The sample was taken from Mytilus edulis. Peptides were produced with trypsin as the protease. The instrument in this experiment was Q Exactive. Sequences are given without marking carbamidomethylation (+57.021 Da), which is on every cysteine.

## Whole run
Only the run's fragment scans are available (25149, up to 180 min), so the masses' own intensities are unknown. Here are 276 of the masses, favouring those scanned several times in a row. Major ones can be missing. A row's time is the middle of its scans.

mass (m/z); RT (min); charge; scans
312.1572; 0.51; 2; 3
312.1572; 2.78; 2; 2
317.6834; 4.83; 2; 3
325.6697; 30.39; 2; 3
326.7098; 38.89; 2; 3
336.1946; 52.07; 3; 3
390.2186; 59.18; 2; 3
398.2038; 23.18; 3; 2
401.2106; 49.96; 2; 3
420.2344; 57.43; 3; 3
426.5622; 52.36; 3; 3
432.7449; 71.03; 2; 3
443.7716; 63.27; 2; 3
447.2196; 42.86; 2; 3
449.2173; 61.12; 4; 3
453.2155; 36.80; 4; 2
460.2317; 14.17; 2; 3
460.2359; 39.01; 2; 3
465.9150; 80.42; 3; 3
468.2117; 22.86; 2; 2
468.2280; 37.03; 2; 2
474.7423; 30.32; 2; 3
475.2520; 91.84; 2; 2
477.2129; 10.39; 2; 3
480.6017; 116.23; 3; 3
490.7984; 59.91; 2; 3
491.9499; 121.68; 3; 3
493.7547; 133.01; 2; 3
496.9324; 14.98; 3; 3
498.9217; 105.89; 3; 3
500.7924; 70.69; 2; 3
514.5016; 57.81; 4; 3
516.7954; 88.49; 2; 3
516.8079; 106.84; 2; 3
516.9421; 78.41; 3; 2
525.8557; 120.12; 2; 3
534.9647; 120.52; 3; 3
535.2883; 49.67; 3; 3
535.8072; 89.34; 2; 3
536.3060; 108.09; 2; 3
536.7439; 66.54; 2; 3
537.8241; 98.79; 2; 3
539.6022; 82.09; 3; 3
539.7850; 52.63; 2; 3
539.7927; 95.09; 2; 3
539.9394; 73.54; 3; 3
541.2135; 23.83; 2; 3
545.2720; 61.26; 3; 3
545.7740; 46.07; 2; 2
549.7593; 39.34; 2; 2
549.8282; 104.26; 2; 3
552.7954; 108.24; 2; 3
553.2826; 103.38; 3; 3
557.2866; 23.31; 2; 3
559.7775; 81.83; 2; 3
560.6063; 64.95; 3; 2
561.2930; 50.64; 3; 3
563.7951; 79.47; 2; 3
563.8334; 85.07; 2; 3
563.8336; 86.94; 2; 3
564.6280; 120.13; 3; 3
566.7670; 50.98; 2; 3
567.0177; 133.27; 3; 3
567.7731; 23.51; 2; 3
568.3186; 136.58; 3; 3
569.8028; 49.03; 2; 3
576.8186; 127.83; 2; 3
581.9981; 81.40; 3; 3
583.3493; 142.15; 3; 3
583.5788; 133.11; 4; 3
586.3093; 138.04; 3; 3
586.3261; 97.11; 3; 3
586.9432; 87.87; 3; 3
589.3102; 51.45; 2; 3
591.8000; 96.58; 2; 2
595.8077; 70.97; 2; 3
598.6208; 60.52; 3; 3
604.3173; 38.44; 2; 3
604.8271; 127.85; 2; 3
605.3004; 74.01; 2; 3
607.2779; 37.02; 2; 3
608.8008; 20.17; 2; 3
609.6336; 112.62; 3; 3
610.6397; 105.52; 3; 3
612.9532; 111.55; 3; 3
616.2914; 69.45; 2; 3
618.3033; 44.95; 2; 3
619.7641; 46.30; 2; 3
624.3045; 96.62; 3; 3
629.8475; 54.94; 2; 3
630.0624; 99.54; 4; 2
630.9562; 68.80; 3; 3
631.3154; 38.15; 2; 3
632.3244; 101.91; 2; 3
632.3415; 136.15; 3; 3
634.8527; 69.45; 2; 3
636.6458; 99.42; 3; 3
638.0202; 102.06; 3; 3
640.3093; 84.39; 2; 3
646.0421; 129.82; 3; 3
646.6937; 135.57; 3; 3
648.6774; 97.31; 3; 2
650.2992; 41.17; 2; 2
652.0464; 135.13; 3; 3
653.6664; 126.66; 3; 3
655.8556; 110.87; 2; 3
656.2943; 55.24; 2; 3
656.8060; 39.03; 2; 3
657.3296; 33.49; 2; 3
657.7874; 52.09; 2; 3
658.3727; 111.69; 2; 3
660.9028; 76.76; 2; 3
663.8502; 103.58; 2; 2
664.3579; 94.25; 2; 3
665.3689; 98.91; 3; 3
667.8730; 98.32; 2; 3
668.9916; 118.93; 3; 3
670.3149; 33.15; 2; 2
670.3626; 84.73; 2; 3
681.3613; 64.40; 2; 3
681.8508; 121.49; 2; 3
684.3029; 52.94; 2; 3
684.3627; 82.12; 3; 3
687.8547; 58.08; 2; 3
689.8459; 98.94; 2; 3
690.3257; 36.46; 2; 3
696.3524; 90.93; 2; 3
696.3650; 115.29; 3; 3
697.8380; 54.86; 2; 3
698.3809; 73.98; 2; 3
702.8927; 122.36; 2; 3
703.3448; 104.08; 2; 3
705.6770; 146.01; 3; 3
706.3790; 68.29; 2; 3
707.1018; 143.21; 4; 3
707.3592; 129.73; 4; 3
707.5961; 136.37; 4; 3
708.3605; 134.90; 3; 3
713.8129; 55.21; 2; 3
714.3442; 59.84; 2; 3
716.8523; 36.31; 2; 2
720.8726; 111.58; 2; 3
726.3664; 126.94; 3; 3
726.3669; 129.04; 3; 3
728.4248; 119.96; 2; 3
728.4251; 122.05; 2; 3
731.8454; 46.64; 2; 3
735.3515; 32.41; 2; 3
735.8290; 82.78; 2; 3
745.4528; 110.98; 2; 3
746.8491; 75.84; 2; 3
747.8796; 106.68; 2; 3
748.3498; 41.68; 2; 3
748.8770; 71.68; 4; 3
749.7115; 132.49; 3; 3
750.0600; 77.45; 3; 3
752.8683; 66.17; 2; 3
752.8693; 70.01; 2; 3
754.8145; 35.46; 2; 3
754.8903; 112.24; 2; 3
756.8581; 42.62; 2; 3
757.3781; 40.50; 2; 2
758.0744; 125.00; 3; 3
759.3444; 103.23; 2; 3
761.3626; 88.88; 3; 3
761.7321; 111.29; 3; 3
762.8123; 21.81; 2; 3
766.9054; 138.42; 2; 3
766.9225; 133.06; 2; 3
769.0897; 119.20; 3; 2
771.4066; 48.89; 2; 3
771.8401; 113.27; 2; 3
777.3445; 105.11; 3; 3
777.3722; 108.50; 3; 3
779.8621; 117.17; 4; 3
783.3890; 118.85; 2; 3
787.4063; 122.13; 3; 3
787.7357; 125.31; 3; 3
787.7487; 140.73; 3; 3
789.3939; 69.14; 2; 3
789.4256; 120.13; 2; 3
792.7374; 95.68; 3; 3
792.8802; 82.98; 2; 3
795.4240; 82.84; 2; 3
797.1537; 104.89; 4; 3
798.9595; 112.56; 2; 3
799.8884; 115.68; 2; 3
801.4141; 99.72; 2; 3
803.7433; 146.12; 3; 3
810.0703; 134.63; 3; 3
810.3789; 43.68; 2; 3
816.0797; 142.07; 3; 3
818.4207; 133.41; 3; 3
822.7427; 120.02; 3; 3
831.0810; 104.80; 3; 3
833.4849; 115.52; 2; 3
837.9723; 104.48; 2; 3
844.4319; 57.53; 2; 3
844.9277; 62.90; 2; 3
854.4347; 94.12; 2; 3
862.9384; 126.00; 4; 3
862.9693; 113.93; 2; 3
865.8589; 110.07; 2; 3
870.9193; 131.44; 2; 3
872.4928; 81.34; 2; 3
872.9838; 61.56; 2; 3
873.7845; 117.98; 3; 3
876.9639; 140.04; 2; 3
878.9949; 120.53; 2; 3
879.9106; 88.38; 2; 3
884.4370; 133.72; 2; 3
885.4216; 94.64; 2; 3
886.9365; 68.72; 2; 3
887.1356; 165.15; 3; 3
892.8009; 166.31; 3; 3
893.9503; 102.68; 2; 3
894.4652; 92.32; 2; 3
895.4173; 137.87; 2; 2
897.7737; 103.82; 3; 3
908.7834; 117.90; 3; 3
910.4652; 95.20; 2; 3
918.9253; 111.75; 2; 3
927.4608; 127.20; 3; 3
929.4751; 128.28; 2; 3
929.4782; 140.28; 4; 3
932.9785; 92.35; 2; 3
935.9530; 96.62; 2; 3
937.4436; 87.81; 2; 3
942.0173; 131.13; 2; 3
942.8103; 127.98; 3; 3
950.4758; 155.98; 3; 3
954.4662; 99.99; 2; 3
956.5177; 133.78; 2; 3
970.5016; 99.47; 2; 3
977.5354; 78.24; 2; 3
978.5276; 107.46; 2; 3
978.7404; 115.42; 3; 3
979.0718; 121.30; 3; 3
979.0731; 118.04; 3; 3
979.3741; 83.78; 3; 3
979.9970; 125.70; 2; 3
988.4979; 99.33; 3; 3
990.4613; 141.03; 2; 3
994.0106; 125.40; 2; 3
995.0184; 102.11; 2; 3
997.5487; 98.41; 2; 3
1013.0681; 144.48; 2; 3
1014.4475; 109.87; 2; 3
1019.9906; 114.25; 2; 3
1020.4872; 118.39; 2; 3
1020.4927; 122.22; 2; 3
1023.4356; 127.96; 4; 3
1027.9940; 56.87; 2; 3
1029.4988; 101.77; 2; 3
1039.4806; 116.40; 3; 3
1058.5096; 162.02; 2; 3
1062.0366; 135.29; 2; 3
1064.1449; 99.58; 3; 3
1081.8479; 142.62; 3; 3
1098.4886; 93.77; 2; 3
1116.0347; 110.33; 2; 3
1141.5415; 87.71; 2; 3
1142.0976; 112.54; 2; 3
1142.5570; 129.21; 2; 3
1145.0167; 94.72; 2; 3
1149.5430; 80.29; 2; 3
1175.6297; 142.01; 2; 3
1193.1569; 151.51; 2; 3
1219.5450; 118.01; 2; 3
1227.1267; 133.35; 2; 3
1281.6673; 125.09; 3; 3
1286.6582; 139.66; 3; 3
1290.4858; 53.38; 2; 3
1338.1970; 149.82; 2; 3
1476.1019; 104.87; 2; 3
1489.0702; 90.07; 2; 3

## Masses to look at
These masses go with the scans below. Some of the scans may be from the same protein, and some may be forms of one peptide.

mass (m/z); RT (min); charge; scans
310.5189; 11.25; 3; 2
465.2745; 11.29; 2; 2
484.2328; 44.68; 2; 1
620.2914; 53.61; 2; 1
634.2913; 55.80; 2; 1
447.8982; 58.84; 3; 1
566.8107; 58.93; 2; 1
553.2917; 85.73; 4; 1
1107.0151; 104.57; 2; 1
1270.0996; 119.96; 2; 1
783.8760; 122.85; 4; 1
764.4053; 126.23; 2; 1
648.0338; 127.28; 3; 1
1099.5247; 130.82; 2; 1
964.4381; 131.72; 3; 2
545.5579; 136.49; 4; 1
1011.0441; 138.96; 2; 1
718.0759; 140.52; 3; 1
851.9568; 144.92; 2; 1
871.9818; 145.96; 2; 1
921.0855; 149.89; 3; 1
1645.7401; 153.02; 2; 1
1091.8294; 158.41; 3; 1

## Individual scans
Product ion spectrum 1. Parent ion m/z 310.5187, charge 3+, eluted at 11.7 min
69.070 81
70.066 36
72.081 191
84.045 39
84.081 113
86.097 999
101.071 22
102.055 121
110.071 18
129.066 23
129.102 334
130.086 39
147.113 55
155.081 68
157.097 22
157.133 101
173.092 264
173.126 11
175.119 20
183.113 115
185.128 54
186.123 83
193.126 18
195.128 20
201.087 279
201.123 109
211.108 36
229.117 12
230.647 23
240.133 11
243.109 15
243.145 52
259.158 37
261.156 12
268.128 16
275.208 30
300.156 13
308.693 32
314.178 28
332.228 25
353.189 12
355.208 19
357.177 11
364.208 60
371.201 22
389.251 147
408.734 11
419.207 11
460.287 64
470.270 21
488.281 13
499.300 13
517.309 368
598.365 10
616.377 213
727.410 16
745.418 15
Peptide call: IAEVGAGGKK
Assignment confidence: secure, 99%
Close rivals: n/a
Fragment assignments: 72.081 is imm(V) | 84.045 is imm(E-H2O) | 84.081 is imm(K-NH3) | 86.097 is imm(L/I) | 101.071 is GA-CO internal | 102.055 is imm(E) | 129.066 is GA internal | 129.102 is y1-H2O | 130.086 is y1-NH3 | 147.113 is y1 | 157.097 is VG internal | 157.133 is a2 | 173.092 is AE-CO internal | 185.128 is b2 | 186.123 is GK internal | 195.128 is y4(2+) | 201.087 is AE internal | 201.123 is EV-CO internal | 211.108 is EV-H2O internal | 229.117 is EV internal | 230.647 is y5(2+) | 243.109 is GAGG internal | 243.145 is GGK internal | 259.158 is y6(2+) | 275.208 is y2 | 300.156 is AEV internal | 308.693 is y7(2+) | 332.228 is y3 | 357.177 is AEVG internal | 364.208 is y8-H2O(2+) | 389.251 is y4 | 408.734 is y9(2+) | 460.287 is y5 | 517.309 is y6 | 616.377 is y7 | 727.410 is y8-H2O | 745.418 is y8

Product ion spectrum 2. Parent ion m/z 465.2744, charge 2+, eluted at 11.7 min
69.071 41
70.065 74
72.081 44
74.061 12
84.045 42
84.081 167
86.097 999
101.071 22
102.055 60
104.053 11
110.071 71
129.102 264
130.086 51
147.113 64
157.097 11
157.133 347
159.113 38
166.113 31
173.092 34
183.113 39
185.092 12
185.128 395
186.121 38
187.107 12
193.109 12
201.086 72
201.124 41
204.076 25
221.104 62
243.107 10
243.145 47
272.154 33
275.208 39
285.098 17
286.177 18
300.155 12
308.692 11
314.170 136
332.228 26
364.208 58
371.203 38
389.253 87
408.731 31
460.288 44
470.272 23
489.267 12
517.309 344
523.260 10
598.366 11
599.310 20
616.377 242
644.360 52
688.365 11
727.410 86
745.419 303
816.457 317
The same neutral mass as scan 1, at another charge and at about the same time. Recurring here: scan 1's y3, y4, y5, y6, y7, y7(2+), y8 and y9(2+).
Peptide call: IAEVGAGGKK
Assignment confidence: secure, 99%
Close rivals: n/a
Fragment assignments: 72.081 is imm(V) | 84.045 is imm(E-H2O) | 84.081 is imm(K-NH3) | 86.097 is imm(L/I) | 102.055 is imm(E) | 129.102 is y1-H2O | 130.086 is y1-NH3 | 147.113 is y1 | 157.097 is VG internal | 157.133 is a2 | 173.092 is AE-CO internal | 185.128 is b2 | 201.086 is AE internal | 243.107 is GAGG internal | 243.145 is GGK internal | 275.208 is y2 | 286.177 is a3 | 300.155 is AEV internal | 308.692 is y7(2+) | 314.170 is b3 | 332.228 is y3 | 364.208 is y8-H2O(2+) | 389.253 is y4 | 408.731 is y9(2+) | 460.288 is y5 | 517.309 is y6 | 616.377 is y7 | 727.410 is y8-H2O | 745.419 is y8 | 816.457 is y9

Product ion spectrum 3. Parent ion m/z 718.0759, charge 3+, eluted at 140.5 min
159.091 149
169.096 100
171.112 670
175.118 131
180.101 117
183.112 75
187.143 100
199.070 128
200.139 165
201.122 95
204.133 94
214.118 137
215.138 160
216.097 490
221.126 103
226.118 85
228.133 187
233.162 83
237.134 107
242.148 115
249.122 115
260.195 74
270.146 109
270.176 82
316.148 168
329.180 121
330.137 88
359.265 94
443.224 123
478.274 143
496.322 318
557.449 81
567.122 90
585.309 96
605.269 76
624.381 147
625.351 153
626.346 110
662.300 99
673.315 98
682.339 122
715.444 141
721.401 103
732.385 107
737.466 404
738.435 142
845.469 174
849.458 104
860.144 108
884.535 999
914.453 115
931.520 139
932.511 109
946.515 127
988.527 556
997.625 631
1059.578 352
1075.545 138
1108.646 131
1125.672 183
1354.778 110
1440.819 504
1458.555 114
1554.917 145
Peptide call: VAVNTNISDLQIFLQHVIK
Assignment confidence: secure, 99%
Close rivals: n/a
Fragment assignments: 171.112 is b2 | 260.195 is y2 | 270.176 is b3 | 316.148 is ISD internal | 329.180 is TNI internal | 330.137 is NTN internal | 359.265 is y3 | 443.224 is NTNI internal | 478.274 is LQHV internal | 496.322 is y4 | 624.381 is y5 | 737.466 is y6 | 884.535 is y7 | 914.453 is b9 | 997.625 is y8 | 1108.646 is y9-NH3 | 1125.672 is y9 | 1440.819 is y12

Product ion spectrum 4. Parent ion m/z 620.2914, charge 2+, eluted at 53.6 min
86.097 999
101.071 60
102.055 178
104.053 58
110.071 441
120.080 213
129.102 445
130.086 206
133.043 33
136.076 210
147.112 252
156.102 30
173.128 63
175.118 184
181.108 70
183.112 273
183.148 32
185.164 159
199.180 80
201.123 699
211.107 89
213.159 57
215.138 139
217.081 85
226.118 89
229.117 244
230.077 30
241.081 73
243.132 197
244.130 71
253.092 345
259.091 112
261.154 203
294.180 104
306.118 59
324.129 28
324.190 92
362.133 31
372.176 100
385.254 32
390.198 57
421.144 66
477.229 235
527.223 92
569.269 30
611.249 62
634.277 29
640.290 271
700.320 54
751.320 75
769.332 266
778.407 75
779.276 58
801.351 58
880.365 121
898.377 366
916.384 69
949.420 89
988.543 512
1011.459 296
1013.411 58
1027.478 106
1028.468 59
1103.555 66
Peptide call: EVLEEYSENK
Assignment confidence: secure, 99%
Close rivals: n/a
Fragment assignments: 86.097 is imm(L/I) | 102.055 is a1 | 129.102 is y1-H2O | 130.086 is y1-NH3 | 136.076 is imm(Y) | 147.112 is y1 | 185.164 is VL-CO internal | 201.123 is a2 | 211.107 is b2-H2O | 213.159 is VL internal | 215.138 is LE-CO internal | 217.081 is SE internal | 229.117 is b2 | 241.081 is EE-H2O internal | 243.132 is LE internal | 244.130 is y2-NH3 | 259.091 is EE internal | 261.154 is y2 | 324.190 is b3-H2O | 372.176 is LEE internal | 390.198 is y3 | 477.229 is y4 | 640.290 is y5 | 751.320 is y6-H2O | 769.332 is y6 | 880.365 is y7-H2O | 898.377 is y7 | 1011.459 is y8

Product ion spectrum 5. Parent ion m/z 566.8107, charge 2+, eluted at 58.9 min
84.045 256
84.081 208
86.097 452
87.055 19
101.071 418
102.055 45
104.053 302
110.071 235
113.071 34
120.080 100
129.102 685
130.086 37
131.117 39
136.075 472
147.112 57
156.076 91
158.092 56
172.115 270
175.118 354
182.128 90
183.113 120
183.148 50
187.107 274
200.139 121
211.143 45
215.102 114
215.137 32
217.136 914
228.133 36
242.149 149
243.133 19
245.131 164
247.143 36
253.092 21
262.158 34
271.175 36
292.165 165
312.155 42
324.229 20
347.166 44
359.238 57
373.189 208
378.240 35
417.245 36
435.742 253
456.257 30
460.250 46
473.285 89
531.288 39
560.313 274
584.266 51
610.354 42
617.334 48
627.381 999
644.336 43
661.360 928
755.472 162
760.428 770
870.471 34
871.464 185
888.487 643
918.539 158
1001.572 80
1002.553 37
Peptide call: MLQVTSNALR
Assignment confidence: secure, 99%
Close rivals: n/a
Fragment assignments: 84.045 is imm(Q-NH3) | 86.097 is imm(L/I) | 87.055 is imm(N) | 101.071 is imm(Q) | 104.053 is imm(M) | 158.092 is y1-NH3 | 175.118 is y1 | 200.139 is QV-CO internal | 217.136 is a2 | 228.133 is QV internal | 242.149 is LQ internal | 245.131 is b2 | 271.175 is y2-NH3 | 359.238 is y3 | 373.189 is b3 | 435.742 is y8-H2O(2+) | 456.257 is y4-NH3 | 473.285 is y4 | 560.313 is y5 | 644.336 is y6-NH3 | 661.360 is y6 | 760.428 is y7 | 870.471 is y8-H2O | 871.464 is y8-NH3 | 888.487 is y8 | 1001.572 is y9

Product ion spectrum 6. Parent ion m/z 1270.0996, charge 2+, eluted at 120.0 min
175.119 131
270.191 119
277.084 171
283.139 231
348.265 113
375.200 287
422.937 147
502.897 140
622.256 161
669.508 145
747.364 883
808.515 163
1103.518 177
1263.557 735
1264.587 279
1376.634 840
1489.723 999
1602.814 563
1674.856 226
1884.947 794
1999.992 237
Peptide call: TYM(ox)ENPNAIILCIQDGSLDAER
Assignment confidence: probable, 90%
Close rivals: n/a
Fragment assignments: 175.119 is y1 | 277.084 is M(ox)E internal | 283.139 is PNA internal | 375.200 is y3 | 747.364 is y7 | 1103.518 is y10 | 1263.557 is y11 | 1376.634 is y12 | 1489.723 is y13 | 1602.814 is y14 | 1884.947 is y17

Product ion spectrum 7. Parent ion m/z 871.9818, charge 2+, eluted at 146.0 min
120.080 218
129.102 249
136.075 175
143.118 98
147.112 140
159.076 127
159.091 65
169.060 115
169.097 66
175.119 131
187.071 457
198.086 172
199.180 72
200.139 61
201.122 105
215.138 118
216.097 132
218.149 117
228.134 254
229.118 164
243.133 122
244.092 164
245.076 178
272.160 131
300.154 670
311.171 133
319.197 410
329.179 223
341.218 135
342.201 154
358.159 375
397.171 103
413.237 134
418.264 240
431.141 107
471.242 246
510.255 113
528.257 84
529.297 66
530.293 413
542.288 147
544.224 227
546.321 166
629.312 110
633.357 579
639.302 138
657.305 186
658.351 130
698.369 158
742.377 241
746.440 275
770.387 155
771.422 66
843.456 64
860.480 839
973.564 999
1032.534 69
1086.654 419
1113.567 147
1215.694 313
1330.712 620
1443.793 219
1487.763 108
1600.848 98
Peptide call: GEILDEIINLSQVTAK
Assignment confidence: secure, 99%
Close rivals: n/a
Fragment assignments: 129.102 is y1-H2O | 147.112 is y1 | 159.076 is a2 | 169.060 is b2-H2O | 187.071 is b2 | 198.086 is SQ-H2O internal | 200.139 is y2-H2O | 201.122 is y2-NH3 | 215.138 is EI-CO internal | 216.097 is SQ internal | 218.149 is y2 | 228.134 is IN internal | 229.118 is LD internal | 243.133 is EI internal | 245.076 is DE internal | 272.160 is a3 | 300.154 is b3 | 311.171 is LSQ-H2O internal | 319.197 is y3 | 329.179 is LSQ internal | 341.218 is IIN internal | 342.201 is ILD internal | 358.159 is LDE internal | 413.237 is b4 | 418.264 is y4 | 471.242 is EILD internal | 510.255 is b5-H2O | 528.257 is b5 | 529.297 is y5-NH3 | 546.321 is y5 | 629.312 is a6 | 633.357 is y6 | 639.302 is b6-H2O | 657.305 is b6 | 746.440 is y7 | 770.387 is b7 | 843.456 is y15(2+) | 860.480 is y8 | 973.564 is y9 | 1086.654 is y10 | 1215.694 is y11 | 1330.712 is y12 | 1443.793 is y13

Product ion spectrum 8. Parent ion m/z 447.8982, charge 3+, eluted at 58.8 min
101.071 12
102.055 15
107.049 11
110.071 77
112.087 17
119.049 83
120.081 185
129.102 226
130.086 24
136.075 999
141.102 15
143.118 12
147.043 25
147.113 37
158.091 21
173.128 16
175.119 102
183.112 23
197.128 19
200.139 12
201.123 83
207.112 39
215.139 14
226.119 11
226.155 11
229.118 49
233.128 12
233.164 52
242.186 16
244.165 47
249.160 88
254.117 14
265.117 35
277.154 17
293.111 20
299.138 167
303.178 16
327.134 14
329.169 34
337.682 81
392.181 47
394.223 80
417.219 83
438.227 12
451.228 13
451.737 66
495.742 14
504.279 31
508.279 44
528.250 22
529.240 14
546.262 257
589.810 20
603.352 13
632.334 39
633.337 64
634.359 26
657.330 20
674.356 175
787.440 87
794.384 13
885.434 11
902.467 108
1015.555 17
Peptide call: YYLDLKENQR
Assignment confidence: secure, 99%
Close rivals: n/a
Fragment assignments: 101.071 is imm(Q) | 102.055 is imm(E) | 112.087 is imm(R-NH3) | 136.075 is imm(Y) | 158.091 is y1-NH3 | 175.119 is y1 | 201.123 is LD-CO internal | 229.118 is LD internal | 242.186 is LK internal | 249.160 is YL-CO internal | 277.154 is YL internal | 299.138 is a2 | 303.178 is y2 | 327.134 is b2 | 329.169 is y5-NH3(2+) | 337.682 is y5(2+) | 392.181 is YLD internal | 394.223 is y6(2+) | 417.219 is y3 | 451.737 is y7(2+) | 508.279 is y8(2+) | 528.250 is y4-H2O | 529.240 is y4-NH3 | 546.262 is y4 | 589.810 is y9(2+) | 657.330 is y5-NH3 | 674.356 is y5 | 787.440 is y6 | 885.434 is y7-NH3 | 902.467 is y7 | 1015.555 is y8

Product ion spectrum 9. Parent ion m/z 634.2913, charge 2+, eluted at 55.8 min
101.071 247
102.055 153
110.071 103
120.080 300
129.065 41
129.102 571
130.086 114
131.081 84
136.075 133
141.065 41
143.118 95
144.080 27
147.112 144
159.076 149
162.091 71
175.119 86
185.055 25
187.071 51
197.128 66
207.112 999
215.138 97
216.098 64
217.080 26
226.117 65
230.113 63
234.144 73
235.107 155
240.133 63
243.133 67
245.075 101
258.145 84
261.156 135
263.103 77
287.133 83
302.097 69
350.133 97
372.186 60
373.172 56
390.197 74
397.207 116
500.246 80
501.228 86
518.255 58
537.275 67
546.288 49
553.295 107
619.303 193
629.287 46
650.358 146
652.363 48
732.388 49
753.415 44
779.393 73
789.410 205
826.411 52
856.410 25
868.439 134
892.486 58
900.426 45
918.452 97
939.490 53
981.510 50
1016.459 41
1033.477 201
Peptide call: SFDEGLTQENK
Assignment confidence: secure, 99%
Close rivals: n/a
Fragment assignments: 101.071 is imm(Q) | 102.055 is imm(E) | 120.080 is imm(F) | 129.102 is y1-H2O | 130.086 is y1-NH3 | 147.112 is y1 | 159.076 is EG-CO internal | 187.071 is EG internal | 197.128 is LT-H2O internal | 207.112 is a2 | 215.138 is LT internal | 217.080 is DE-CO internal | 230.113 is TQ internal | 235.107 is b2 | 245.075 is DE internal | 261.156 is y2 | 263.103 is FD internal | 302.097 is DEG internal | 350.133 is b3 | 372.186 is y3-H2O | 373.172 is y3-NH3 | 390.197 is y3 | 500.246 is y4-H2O | 501.228 is y4-NH3 | 518.255 is y4 | 619.303 is y5 | 732.388 is y6 | 789.410 is y7 | 918.452 is y8 | 1016.459 is y9-NH3 | 1033.477 is y9

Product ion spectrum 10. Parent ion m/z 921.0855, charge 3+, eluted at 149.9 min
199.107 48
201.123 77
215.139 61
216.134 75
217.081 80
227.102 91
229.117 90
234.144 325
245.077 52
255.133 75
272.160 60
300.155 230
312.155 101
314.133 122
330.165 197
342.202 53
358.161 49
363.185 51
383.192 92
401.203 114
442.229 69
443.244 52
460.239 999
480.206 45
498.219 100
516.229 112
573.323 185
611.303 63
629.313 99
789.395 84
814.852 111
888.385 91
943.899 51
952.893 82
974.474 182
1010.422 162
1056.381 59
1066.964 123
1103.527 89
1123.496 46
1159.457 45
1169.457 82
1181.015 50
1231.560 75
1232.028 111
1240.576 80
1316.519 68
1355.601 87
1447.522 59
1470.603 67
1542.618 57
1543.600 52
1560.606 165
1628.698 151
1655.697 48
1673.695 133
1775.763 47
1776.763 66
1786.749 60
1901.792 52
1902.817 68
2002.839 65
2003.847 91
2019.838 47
Peptide call: DALTDLLDEFGTDDHEGQSELPESK
Assignment confidence: secure, 99%
Close rivals: n/a
Fragment assignments: 199.107 is PE-CO internal | 201.123 is DL-CO internal | 215.139 is LT internal | 216.134 is y2-H2O | 217.081 is TD internal | 227.102 is PE internal | 229.117 is DL internal | 234.144 is y2 | 245.077 is DE internal | 272.160 is a3 | 300.155 is b3 | 312.155 is LTD-H2O internal | 314.133 is PES internal | 330.165 is LTD internal | 342.202 is DLL internal | 358.161 is LDE internal | 363.185 is y3 | 383.192 is b4-H2O | 401.203 is b4 | 442.229 is y4-H2O | 460.239 is y4 | 498.219 is b5-H2O | 516.229 is b5 | 573.323 is y5 | 611.303 is b6-H2O | 629.313 is b6 | 789.395 is y7 | 814.852 is y15(2+) | 888.385 is y16(2+) | 943.899 is y17-H2O(2+) | 974.474 is y9 | 1010.422 is y18(2+) | 1066.964 is y19(2+) | 1103.527 is y10 | 1123.496 is y20(2+) | 1181.015 is y21(2+) | 1240.576 is y11 | 1355.601 is y12 | 1628.698 is y15 | 1775.763 is y16 | 1776.763 is y16 isotope | 2019.838 is y18

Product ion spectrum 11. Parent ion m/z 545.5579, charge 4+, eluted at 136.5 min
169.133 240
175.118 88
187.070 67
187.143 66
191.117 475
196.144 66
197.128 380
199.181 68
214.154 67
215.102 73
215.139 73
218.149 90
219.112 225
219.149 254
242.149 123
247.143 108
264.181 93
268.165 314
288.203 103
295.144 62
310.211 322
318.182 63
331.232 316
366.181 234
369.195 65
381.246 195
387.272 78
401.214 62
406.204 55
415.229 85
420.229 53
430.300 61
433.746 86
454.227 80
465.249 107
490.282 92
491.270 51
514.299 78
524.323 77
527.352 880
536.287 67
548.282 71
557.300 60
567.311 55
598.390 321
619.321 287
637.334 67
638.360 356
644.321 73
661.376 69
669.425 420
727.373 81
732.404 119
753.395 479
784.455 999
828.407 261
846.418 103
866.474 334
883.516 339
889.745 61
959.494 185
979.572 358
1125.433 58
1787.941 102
Peptide call: DGTKIETTLLQIIDNHVIR
Assignment confidence: secure, 99%
Close rivals: n/a
Fragment assignments: 175.118 is y1 | 288.203 is y2 | 387.272 is y3 | 433.746 is y7(2+) | 490.282 is y8(2+) | 524.323 is y4 | 638.360 is y5 | 644.321 is b6 | 727.373 is b7-H2O | 753.395 is y6 | 828.407 is b8-H2O | 846.418 is b8 | 866.474 is y7 | 959.494 is b9 | 979.572 is y8
Apparently also in the isolation window: AFFVATLVDAAPVLAK, 3+, precursor 544.98. Ions: 218.149 is y2 | 219.112 is b2 | 331.232 is y3 | 366.181 is b3 | 430.300 is y4 | 465.249 is b4 | 527.352 is y5 | 536.287 is b5 | 598.390 is y6 | 637.334 is b6 | 669.425 is y7 | 784.455 is y8 | 883.516 is y9

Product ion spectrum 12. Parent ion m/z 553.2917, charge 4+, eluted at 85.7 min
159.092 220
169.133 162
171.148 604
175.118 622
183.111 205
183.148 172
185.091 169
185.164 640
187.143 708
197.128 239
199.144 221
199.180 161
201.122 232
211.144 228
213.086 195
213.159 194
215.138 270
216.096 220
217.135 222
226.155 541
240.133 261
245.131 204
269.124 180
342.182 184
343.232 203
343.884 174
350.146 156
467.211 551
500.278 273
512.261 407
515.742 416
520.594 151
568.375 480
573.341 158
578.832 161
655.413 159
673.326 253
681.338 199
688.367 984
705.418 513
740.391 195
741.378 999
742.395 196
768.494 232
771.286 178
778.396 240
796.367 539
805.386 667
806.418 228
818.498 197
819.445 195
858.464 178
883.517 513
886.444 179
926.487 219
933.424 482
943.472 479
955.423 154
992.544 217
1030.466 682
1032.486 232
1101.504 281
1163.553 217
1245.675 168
Peptide call: LVEKPSPLMLAPHDFCNIK isolated at M+1
Assignment confidence: secure, 99%
Close rivals: n/a
Fragment assignments: 185.164 is a2 | 213.159 is b2 | 342.182 is PLM internal | 350.146 is PHD internal | 467.211 is y7(2+) | 515.742 is y8(2+) | 673.326 is y11(2+) | 681.338 is y5 | 688.367 is b18(3+) | 771.286 is PHDFCN internal | 778.396 is y13(2+) | 796.367 is y6 | 933.424 is y7 | 1030.466 is y8 | 1101.504 is y9

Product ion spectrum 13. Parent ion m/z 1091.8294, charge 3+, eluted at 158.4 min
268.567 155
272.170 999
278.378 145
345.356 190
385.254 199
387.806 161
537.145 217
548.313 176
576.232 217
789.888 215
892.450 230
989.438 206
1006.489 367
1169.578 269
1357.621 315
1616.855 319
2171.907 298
Peptide call: SLIDMYSDVLDELSGYDSTYNTQDYLPR
Assignment confidence: probable, 90%
Close rivals: n/a
Fragment assignments: 272.170 is y2 | 385.254 is y3 | 548.313 is y4 | 892.450 is y7 | 1006.489 is y8 | 1357.621 is y11

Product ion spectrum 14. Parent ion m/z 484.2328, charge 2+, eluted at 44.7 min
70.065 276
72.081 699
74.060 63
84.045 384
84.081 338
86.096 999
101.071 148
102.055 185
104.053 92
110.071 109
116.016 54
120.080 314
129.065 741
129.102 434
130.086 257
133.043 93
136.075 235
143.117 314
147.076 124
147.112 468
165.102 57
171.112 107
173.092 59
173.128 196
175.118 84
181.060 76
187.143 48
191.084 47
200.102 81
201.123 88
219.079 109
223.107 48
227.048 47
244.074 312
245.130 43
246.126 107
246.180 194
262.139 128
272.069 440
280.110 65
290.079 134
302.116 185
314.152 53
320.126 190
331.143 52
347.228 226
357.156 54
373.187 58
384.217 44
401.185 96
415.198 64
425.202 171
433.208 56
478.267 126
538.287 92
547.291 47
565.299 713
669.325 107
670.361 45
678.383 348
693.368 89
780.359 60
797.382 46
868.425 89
Peptide call: ECISMTVK
Assignment confidence: secure, 99%
Close rivals: n/a
Fragment assignments: 72.081 is imm(V) | 74.060 is imm(T) | 84.045 is imm(E-H2O) | 84.081 is imm(K-NH3) | 86.096 is imm(L/I) | 102.055 is a1 | 104.053 is imm(M) | 129.102 is y1-H2O | 130.086 is y1-NH3 | 133.043 is imm(C(cam)) | 147.112 is y1 | 173.128 is IS-CO internal | 191.084 is SM-CO internal | 201.123 is IS internal | 219.079 is SM internal | 246.180 is y2 | 272.069 is b2-H2O | 290.079 is b2 | 302.116 is SMT-H2O internal | 320.126 is SMT internal | 347.228 is y3 | 433.208 is ISMT internal | 478.267 is y4 | 547.291 is y5-H2O | 565.299 is y5 | 678.383 is y6

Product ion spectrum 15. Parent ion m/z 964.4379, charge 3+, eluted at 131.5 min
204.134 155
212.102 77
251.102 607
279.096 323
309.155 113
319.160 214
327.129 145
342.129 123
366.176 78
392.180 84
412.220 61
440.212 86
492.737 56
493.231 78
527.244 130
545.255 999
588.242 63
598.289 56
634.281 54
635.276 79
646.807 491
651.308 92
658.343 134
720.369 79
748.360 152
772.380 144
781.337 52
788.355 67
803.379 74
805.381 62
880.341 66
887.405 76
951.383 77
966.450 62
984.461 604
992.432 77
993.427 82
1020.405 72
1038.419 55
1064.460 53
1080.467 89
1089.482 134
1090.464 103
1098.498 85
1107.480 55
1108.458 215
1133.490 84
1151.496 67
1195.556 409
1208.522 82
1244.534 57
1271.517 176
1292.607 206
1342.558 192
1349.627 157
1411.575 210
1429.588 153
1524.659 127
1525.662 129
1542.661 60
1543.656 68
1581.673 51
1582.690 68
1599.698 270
Peptide call: DYLTDFSEHYASLGPPNPDNLPEDGK
Assignment confidence: secure, 99%
Close rivals: n/a
Fragment assignments: 204.134 is y2 | 212.102 is PN internal | 251.102 is a2 | 279.096 is b2 | 309.155 is PPN internal | 319.160 is y3 | 327.129 is NPD internal | 342.129 is PED internal | 366.176 is GPPN internal | 392.180 is b3 | 440.212 is PDNL internal | 492.737 is y9(2+) | 493.231 is b4 | 527.244 is y5-H2O | 545.255 is y5 | 635.276 is PPNPDN internal | 646.807 is y12(2+) | 651.308 is PNPDNL internal | 658.343 is y6 | 772.380 is y7 | 887.405 is y8 | 966.450 is y9-H2O | 984.461 is y9 | 1080.467 is a9 | 1098.498 is y10 | 1108.458 is b9 | 1195.556 is y11 | 1271.517 is b10 | 1292.607 is y12 | 1342.558 is b11 | 1349.627 is y13 | 1411.575 is b12-H2O | 1429.588 is b12 | 1524.659 is b13-H2O | 1525.662 is b13-H2O isotope | 1542.661 is b13 | 1543.656 is b13 isotope | 1581.673 is b14-H2O | 1599.698 is b14

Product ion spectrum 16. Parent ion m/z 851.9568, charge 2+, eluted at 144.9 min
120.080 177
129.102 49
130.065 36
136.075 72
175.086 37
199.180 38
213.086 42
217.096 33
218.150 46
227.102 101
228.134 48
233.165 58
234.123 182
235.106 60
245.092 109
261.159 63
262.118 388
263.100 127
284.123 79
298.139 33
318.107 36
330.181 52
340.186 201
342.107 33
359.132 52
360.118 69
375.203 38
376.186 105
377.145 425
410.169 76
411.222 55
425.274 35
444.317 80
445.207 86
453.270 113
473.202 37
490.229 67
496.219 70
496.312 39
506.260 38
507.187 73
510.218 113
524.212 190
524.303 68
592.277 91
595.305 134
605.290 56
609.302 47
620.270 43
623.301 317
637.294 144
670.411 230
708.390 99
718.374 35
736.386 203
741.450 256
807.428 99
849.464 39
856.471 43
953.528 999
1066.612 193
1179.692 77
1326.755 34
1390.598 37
Peptide call: NFDFLIPDAPELIAK
Assignment confidence: secure, 99%
Close rivals: n/a
Fragment assignments: 120.080 is imm(F) | 129.102 is y1-H2O | 213.086 is PD internal | 218.150 is y2 | 227.102 is PE internal | 233.165 is FL-CO internal | 234.123 is a2 | 235.106 is FD-CO internal | 245.092 is b2-NH3 | 261.159 is FL internal | 262.118 is b2 | 263.100 is FD internal | 284.123 is PDA internal | 298.139 is APE internal | 340.186 is PEL internal | 359.132 is b3-H2O | 360.118 is b3-NH3 | 376.186 is DFL internal | 377.145 is b3 | 410.169 is FDF internal | 411.222 is APEL internal | 444.317 is y4 | 453.270 is PELI internal | 496.219 is a4 | 507.187 is b4-NH3 | 510.218 is PDAPE internal | 524.212 is b4 | 524.303 is PELIA internal | 609.302 is a5 | 620.270 is b5-NH3 | 623.301 is PDAPEL internal | 637.294 is b5 | 670.411 is y6 | 741.450 is y7 | 856.471 is y8 | 953.528 is y9 | 1066.612 is y10 | 1179.692 is y11 | 1326.755 is y12

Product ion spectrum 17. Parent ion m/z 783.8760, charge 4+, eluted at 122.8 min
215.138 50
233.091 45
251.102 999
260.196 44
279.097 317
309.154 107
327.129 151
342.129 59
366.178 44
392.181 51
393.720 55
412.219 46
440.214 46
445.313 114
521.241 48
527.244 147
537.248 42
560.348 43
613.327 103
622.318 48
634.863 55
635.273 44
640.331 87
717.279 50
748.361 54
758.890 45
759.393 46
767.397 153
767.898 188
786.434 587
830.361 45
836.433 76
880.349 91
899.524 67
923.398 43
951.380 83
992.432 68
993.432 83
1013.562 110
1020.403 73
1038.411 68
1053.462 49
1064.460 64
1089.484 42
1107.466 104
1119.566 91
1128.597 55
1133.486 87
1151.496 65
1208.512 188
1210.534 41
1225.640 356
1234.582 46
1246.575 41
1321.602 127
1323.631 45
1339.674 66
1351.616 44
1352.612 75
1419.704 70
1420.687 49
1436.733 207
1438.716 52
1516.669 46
Against scan 15, this peptide measures about 241.18 Da heavier. The peaks in common include scan 15's b2 and b3. Moved by the same mass: scan 15's y2 to 445.313 (y4 here), y5 to 786.434 (y7 here), y6 to 899.524 (y8 here), y7 to 1013.562 (y9 here), y8 to 1128.597 (y10 here).
Peptide call: DYLTDFSEHYASLGPPNPDNLPEDGKLK
Assignment confidence: probable, 90%
Close rivals: n/a
Fragment assignments: 215.138 is LT internal | 251.102 is a2 | 260.196 is y2 | 279.097 is b2 | 309.154 is PPN internal | 327.129 is NPD internal | 342.129 is PED internal | 366.178 is GPPN internal | 392.181 is b3 | 393.720 is y7(2+) | 440.214 is PDNL internal | 445.313 is y4 | 527.244 is PEDGK internal | 613.327 is y11(2+) | 635.273 is PPNPDN internal | 640.331 is PEDGKL internal | 758.890 is y14-NH3(2+) | 759.393 is y14-NH3(2+) isotope | 767.397 is y14(2+) | 767.898 is y14(2+) isotope | 786.434 is y7 | 899.524 is y8 | 1013.562 is y9 | 1128.597 is y10 | 1225.640 is y11 | 1339.674 is y12 | 1419.704 is y13-NH3 | 1436.733 is y13

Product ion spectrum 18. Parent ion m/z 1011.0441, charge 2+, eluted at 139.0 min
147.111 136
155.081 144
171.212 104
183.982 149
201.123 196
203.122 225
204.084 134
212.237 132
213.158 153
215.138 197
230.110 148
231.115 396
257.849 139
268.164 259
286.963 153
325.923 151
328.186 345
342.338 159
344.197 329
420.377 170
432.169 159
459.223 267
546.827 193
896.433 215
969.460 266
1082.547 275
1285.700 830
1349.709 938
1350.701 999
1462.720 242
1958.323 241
Peptide call: MVLVDLPGIISTETSVM(ox)AK isolated at M+1
Assignment confidence: probable, 90%
Close rivals: n/a
Fragment assignments: 147.111 is y1 | 201.123 is y2-NH3 | 203.122 is a2 | 231.115 is b2 | 268.164 is LPG internal | 328.186 is LVD internal | 344.197 is b3 | 969.460 is y9 | 1082.547 is y10 | 1285.700 is y13-CH4SO | 1349.709 is y13 | 1350.701 is y13 isotope

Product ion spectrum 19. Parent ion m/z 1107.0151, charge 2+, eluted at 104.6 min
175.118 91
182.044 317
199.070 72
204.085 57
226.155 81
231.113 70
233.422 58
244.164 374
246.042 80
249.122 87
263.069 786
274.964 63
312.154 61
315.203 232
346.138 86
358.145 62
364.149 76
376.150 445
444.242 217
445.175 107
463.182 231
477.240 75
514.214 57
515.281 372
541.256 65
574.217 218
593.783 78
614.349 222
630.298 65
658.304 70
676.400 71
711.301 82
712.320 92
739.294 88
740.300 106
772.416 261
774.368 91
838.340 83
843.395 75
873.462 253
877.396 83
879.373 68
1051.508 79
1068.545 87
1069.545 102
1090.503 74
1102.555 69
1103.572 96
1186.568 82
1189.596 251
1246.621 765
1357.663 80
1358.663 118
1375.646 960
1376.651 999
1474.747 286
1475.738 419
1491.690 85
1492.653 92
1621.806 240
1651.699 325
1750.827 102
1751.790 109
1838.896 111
Peptide call: DM(ox)LSEFVEGSTQTGTVAEAPK
Assignment confidence: secure, 99%
Close rivals: n/a
Fragment assignments: 199.070 is b2-CH4SO | 226.155 is y2-H2O | 244.164 is y2 | 263.069 is b2 | 312.154 is b3-CH4SO | 315.203 is y3 | 346.138 is SEF-H2O internal | 358.145 is b3-H2O | 364.149 is SEF internal | 376.150 is b3 | 444.242 is y4 | 445.175 is b4-H2O | 463.182 is b4 | 515.281 is y5 | 574.217 is b5-H2O | 614.349 is y6 | 711.301 is a6 | 739.294 is b6 | 772.416 is y8 | 774.368 is b7-CH4SO | 873.462 is y9 | 1102.555 is y11 | 1189.596 is y12 | 1246.621 is y13 | 1357.663 is y14-H2O | 1358.663 is y14-H2O isotope | 1375.646 is y14 | 1376.651 is y14 isotope | 1474.747 is y15 | 1475.738 is y15 isotope | 1621.806 is y16 | 1750.827 is y17 | 1751.790 is b17-H2O

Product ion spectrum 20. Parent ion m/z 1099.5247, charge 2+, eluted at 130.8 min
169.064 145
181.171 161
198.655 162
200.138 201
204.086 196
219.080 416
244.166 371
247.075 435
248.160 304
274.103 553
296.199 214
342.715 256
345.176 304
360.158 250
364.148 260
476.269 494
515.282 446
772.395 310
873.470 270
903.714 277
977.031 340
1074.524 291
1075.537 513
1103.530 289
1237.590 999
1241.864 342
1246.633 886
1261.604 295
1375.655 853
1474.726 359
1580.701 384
Peptide call: DMLSEFVEGSTQTGTVAEAPK isolated at M+1
Assignment confidence: probable, 90%
Close rivals: n/a
Fragment assignments: 219.080 is a2 | 244.166 is y2 | 247.075 is b2 | 274.103 is EGS internal | 360.158 is b3 | 364.148 is SEF internal | 515.282 is y5 | 873.470 is y9 | 1246.633 is y13 | 1375.655 is y14 | 1474.726 is y15

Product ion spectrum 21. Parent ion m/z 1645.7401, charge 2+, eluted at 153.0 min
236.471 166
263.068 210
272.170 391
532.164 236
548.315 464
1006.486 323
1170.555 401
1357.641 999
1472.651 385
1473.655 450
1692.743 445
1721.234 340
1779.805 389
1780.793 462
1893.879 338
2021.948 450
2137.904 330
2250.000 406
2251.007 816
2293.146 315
Peptide call: SLIDM(ox)YSDVLDELSGYDSTYNTQDYLPR isolated at M+1
Assignment confidence: probable, 90%
Close rivals: n/a
Fragment assignments: 263.068 is DM(ox) internal | 272.170 is y2 | 548.315 is y4 | 1006.486 is y8 | 1357.641 is y11 | 1472.651 is y12 | 1473.655 is y12 isotope | 1692.743 is y14 | 1779.805 is y15 | 1780.793 is y15 isotope | 2250.000 is y19 | 2251.007 is y19 isotope

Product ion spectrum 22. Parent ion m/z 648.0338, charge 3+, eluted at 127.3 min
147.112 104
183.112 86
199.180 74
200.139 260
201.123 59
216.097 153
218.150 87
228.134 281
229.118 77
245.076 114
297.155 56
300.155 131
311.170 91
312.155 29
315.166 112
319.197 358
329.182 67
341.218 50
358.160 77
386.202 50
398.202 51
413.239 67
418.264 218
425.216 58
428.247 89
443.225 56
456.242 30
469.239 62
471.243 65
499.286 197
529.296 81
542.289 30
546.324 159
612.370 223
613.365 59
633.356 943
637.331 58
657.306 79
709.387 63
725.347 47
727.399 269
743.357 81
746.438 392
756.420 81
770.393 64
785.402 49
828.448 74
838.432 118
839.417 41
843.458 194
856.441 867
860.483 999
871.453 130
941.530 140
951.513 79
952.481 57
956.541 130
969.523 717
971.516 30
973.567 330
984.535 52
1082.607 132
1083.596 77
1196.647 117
Against scan 7, this peptide measures about 199.13 Da heavier. Recurring here: scan 7's y2, y3, y4, y5, y6, y7, y8 and y9. Moved by the same mass: scan 7's b2 to 386.202 (b4 here), b3 to 499.286 (b5 here), b4 to 612.370 (b6 here), b5 to 727.399 (b7 here), b6 to 856.441 (b8 here).
Peptide call: AKGEILDEIINLSQVTAK
Assignment confidence: probable, 90%
Close rivals: AKEGILDEIINLSQVTAK (outside chance, 5%)
Fragment assignments (top candidate): 147.112 is y1 | 183.112 is b2-NH3 | 200.139 is b2 | 201.123 is y2-NH3 | 216.097 is SQ internal | 218.150 is y2 | 228.134 is IN internal | 229.118 is LD internal | 245.076 is DE internal | 297.155 is KGE-H2O internal | 300.155 is GEI internal | 311.170 is LSQ-H2O internal | 315.166 is KGE internal | 319.197 is y3 | 329.182 is LSQ internal | 341.218 is IIN internal | 358.160 is LDE internal | 386.202 is b4 | 413.239 is GEIL internal | 418.264 is y4 | 428.247 is KGEI internal | 443.225 is NLSQ internal | 471.243 is EILD internal | 499.286 is b5 | 529.296 is y5-NH3 | 546.324 is y5 | 612.370 is b6 | 633.356 is y6 | 709.387 is b7-H2O | 727.399 is b7 | 746.438 is y7 | 828.448 is a8 | 838.432 is b8-H2O | 839.417 is b8-NH3 | 856.441 is b8 | 860.483 is y8 | 941.530 is a9 | 951.513 is b9-H2O | 956.541 is y9-NH3 | 969.523 is b9 | 973.567 is y9 | 1082.607 is b10 | 1196.647 is b11

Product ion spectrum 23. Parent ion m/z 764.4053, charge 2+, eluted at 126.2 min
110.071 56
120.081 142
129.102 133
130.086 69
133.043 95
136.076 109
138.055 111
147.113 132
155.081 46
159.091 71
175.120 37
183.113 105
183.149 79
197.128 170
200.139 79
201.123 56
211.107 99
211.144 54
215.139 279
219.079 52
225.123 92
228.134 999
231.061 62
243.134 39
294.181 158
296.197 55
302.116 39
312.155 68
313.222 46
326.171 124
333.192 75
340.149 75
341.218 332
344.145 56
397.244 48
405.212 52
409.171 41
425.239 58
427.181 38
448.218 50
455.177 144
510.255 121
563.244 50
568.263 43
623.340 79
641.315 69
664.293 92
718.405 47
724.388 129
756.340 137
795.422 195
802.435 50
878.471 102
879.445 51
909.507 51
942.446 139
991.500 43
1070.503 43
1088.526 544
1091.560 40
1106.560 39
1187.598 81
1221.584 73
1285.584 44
Peptide call: LNIVPLDVTDDWK
Assignment confidence: secure, 99%
Close rivals: n/a
Fragment assignments: 129.102 is y1-H2O | 130.086 is y1-NH3 | 147.113 is y1 | 159.091 is imm(W) | 183.113 is VT-H2O internal | 183.149 is PL-CO internal | 197.128 is VP internal | 200.139 is a2 | 201.123 is VT internal | 211.107 is b2-NH3 | 211.144 is PL internal | 228.134 is b2 | 231.061 is DD internal | 302.116 is DW internal | 313.222 is a3 | 326.171 is PLD internal | 333.192 is y2 | 341.218 is b3 | 425.239 is VPLD internal | 448.218 is y3 | 563.244 is y4 | 641.315 is PLDVTD internal | 664.293 is y5 | 1088.526 is y9 | 1187.598 is y10

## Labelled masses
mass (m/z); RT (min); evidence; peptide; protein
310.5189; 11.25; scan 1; IAEVGAGGKK; PURA (A0A8S3SWU9)
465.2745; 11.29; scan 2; IAEVGAGGKK; PURA (A0A8S3SWU9)
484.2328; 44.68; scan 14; ECISMTVK; Dynamin-like GTPase OPA1, mitochondrial (A0A8S3TBF0)
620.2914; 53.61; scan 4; EVLEEYSENK; Dynamin-like GTPase OPA1, mitochondrial (A0A8S3TBF0)
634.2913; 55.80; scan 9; SFDEGLTQENK; Large ribosomal subunit protein uL3m (A0A8S3V8X9)
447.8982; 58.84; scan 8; YYLDLKENQR; PURA (A0A8S3SWU9)
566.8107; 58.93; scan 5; MLQVTSNALR; Dynamin-like GTPase OPA1, mitochondrial (A0A8S3TBF0)
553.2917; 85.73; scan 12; LVEKPSPLMLAPHDFCNIK isolated at M+1; Coatomer subunit beta (A0A8S3SQH0)
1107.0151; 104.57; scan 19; DM(ox)LSEFVEGSTQTGTVAEAPK; PURA (A0A8S3SWU9)
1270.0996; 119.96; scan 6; TYM(ox)ENPNAIILCIQDGSLDAER; Dynamin-like GTPase OPA1, mitochondrial (A0A8S3TBF0)
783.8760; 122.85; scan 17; DYLTDFSEHYASLGPPNPDNLPEDGKLK; PURA (A0A8S3SWU9)
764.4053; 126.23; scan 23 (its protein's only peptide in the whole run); LNIVPLDVTDDWK; E1.1.1.30 (A0A8S3RSU7) (rests on one peptide)
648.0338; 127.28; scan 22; AKGEILDEIINLSQVTAK; Dynamin-like GTPase OPA1, mitochondrial (A0A8S3TBF0)
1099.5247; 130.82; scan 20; DMLSEFVEGSTQTGTVAEAPK isolated at M+1; PURA (A0A8S3SWU9)
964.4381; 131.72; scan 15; DYLTDFSEHYASLGPPNPDNLPEDGK; PURA (A0A8S3SWU9)
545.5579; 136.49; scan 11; DGTKIETTLLQIIDNHVIR; Large ribosomal subunit protein uL3m (A0A8S3V8X9)
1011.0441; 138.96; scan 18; MVLVDLPGIISTETSVM(ox)AK isolated at M+1; Dynamin-like GTPase OPA1, mitochondrial (A0A8S3TBF0)
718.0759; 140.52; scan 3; VAVNTNISDLQIFLQHVIK; Coatomer subunit beta (A0A8S3SQH0)
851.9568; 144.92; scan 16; NFDFLIPDAPELIAK; Coatomer subunit beta (A0A8S3SQH0)
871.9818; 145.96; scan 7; GEILDEIINLSQVTAK; Dynamin-like GTPase OPA1, mitochondrial (A0A8S3TBF0)
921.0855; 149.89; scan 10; DALTDLLDEFGTDDHEGQSELPESK; a variant or close relative of PURA (A0A8S3SWU9)
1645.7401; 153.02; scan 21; SLIDM(ox)YSDVLDELSGYDSTYNTQDYLPR isolated at M+1; Dynamin-like GTPase OPA1, mitochondrial (A0A8S3TBF0)
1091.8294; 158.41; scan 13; SLIDMYSDVLDELSGYDSTYNTQDYLPR; Dynamin-like GTPase OPA1, mitochondrial (A0A8S3TBF0)

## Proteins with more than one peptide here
- Scans 1, 2, 8, 10, 15, 17, 19 and 20: 6 peptides of PURA (MEDL_38951, A0A8S3SWU9) or of its close relatives.
- Scans 3, 12 and 16: 3 peptides of Coatomer subunit beta (MEDL_36362, A0A8S3SQH0). These scans cover residues 190-204, 790-808 and 875-893 of its 981 residues.
- Scans 4, 5, 6, 7, 13, 14, 18, 21 and 22: 8 peptides of Dynamin-like GTPase OPA1, mitochondrial (MEDL_40727, A0A8S3TBF0). These scans cover residues 15-42, 132-139, 146-164, 176-197, 349-366, 639-648 and 665-674 of its 713 residues.
- Scans 9 and 11: 2 peptides of Large ribosomal subunit protein uL3m (MEDL_61899, A0A8S3V8X9). These scans cover residues 55-65 and 116-134 of its 369 residues.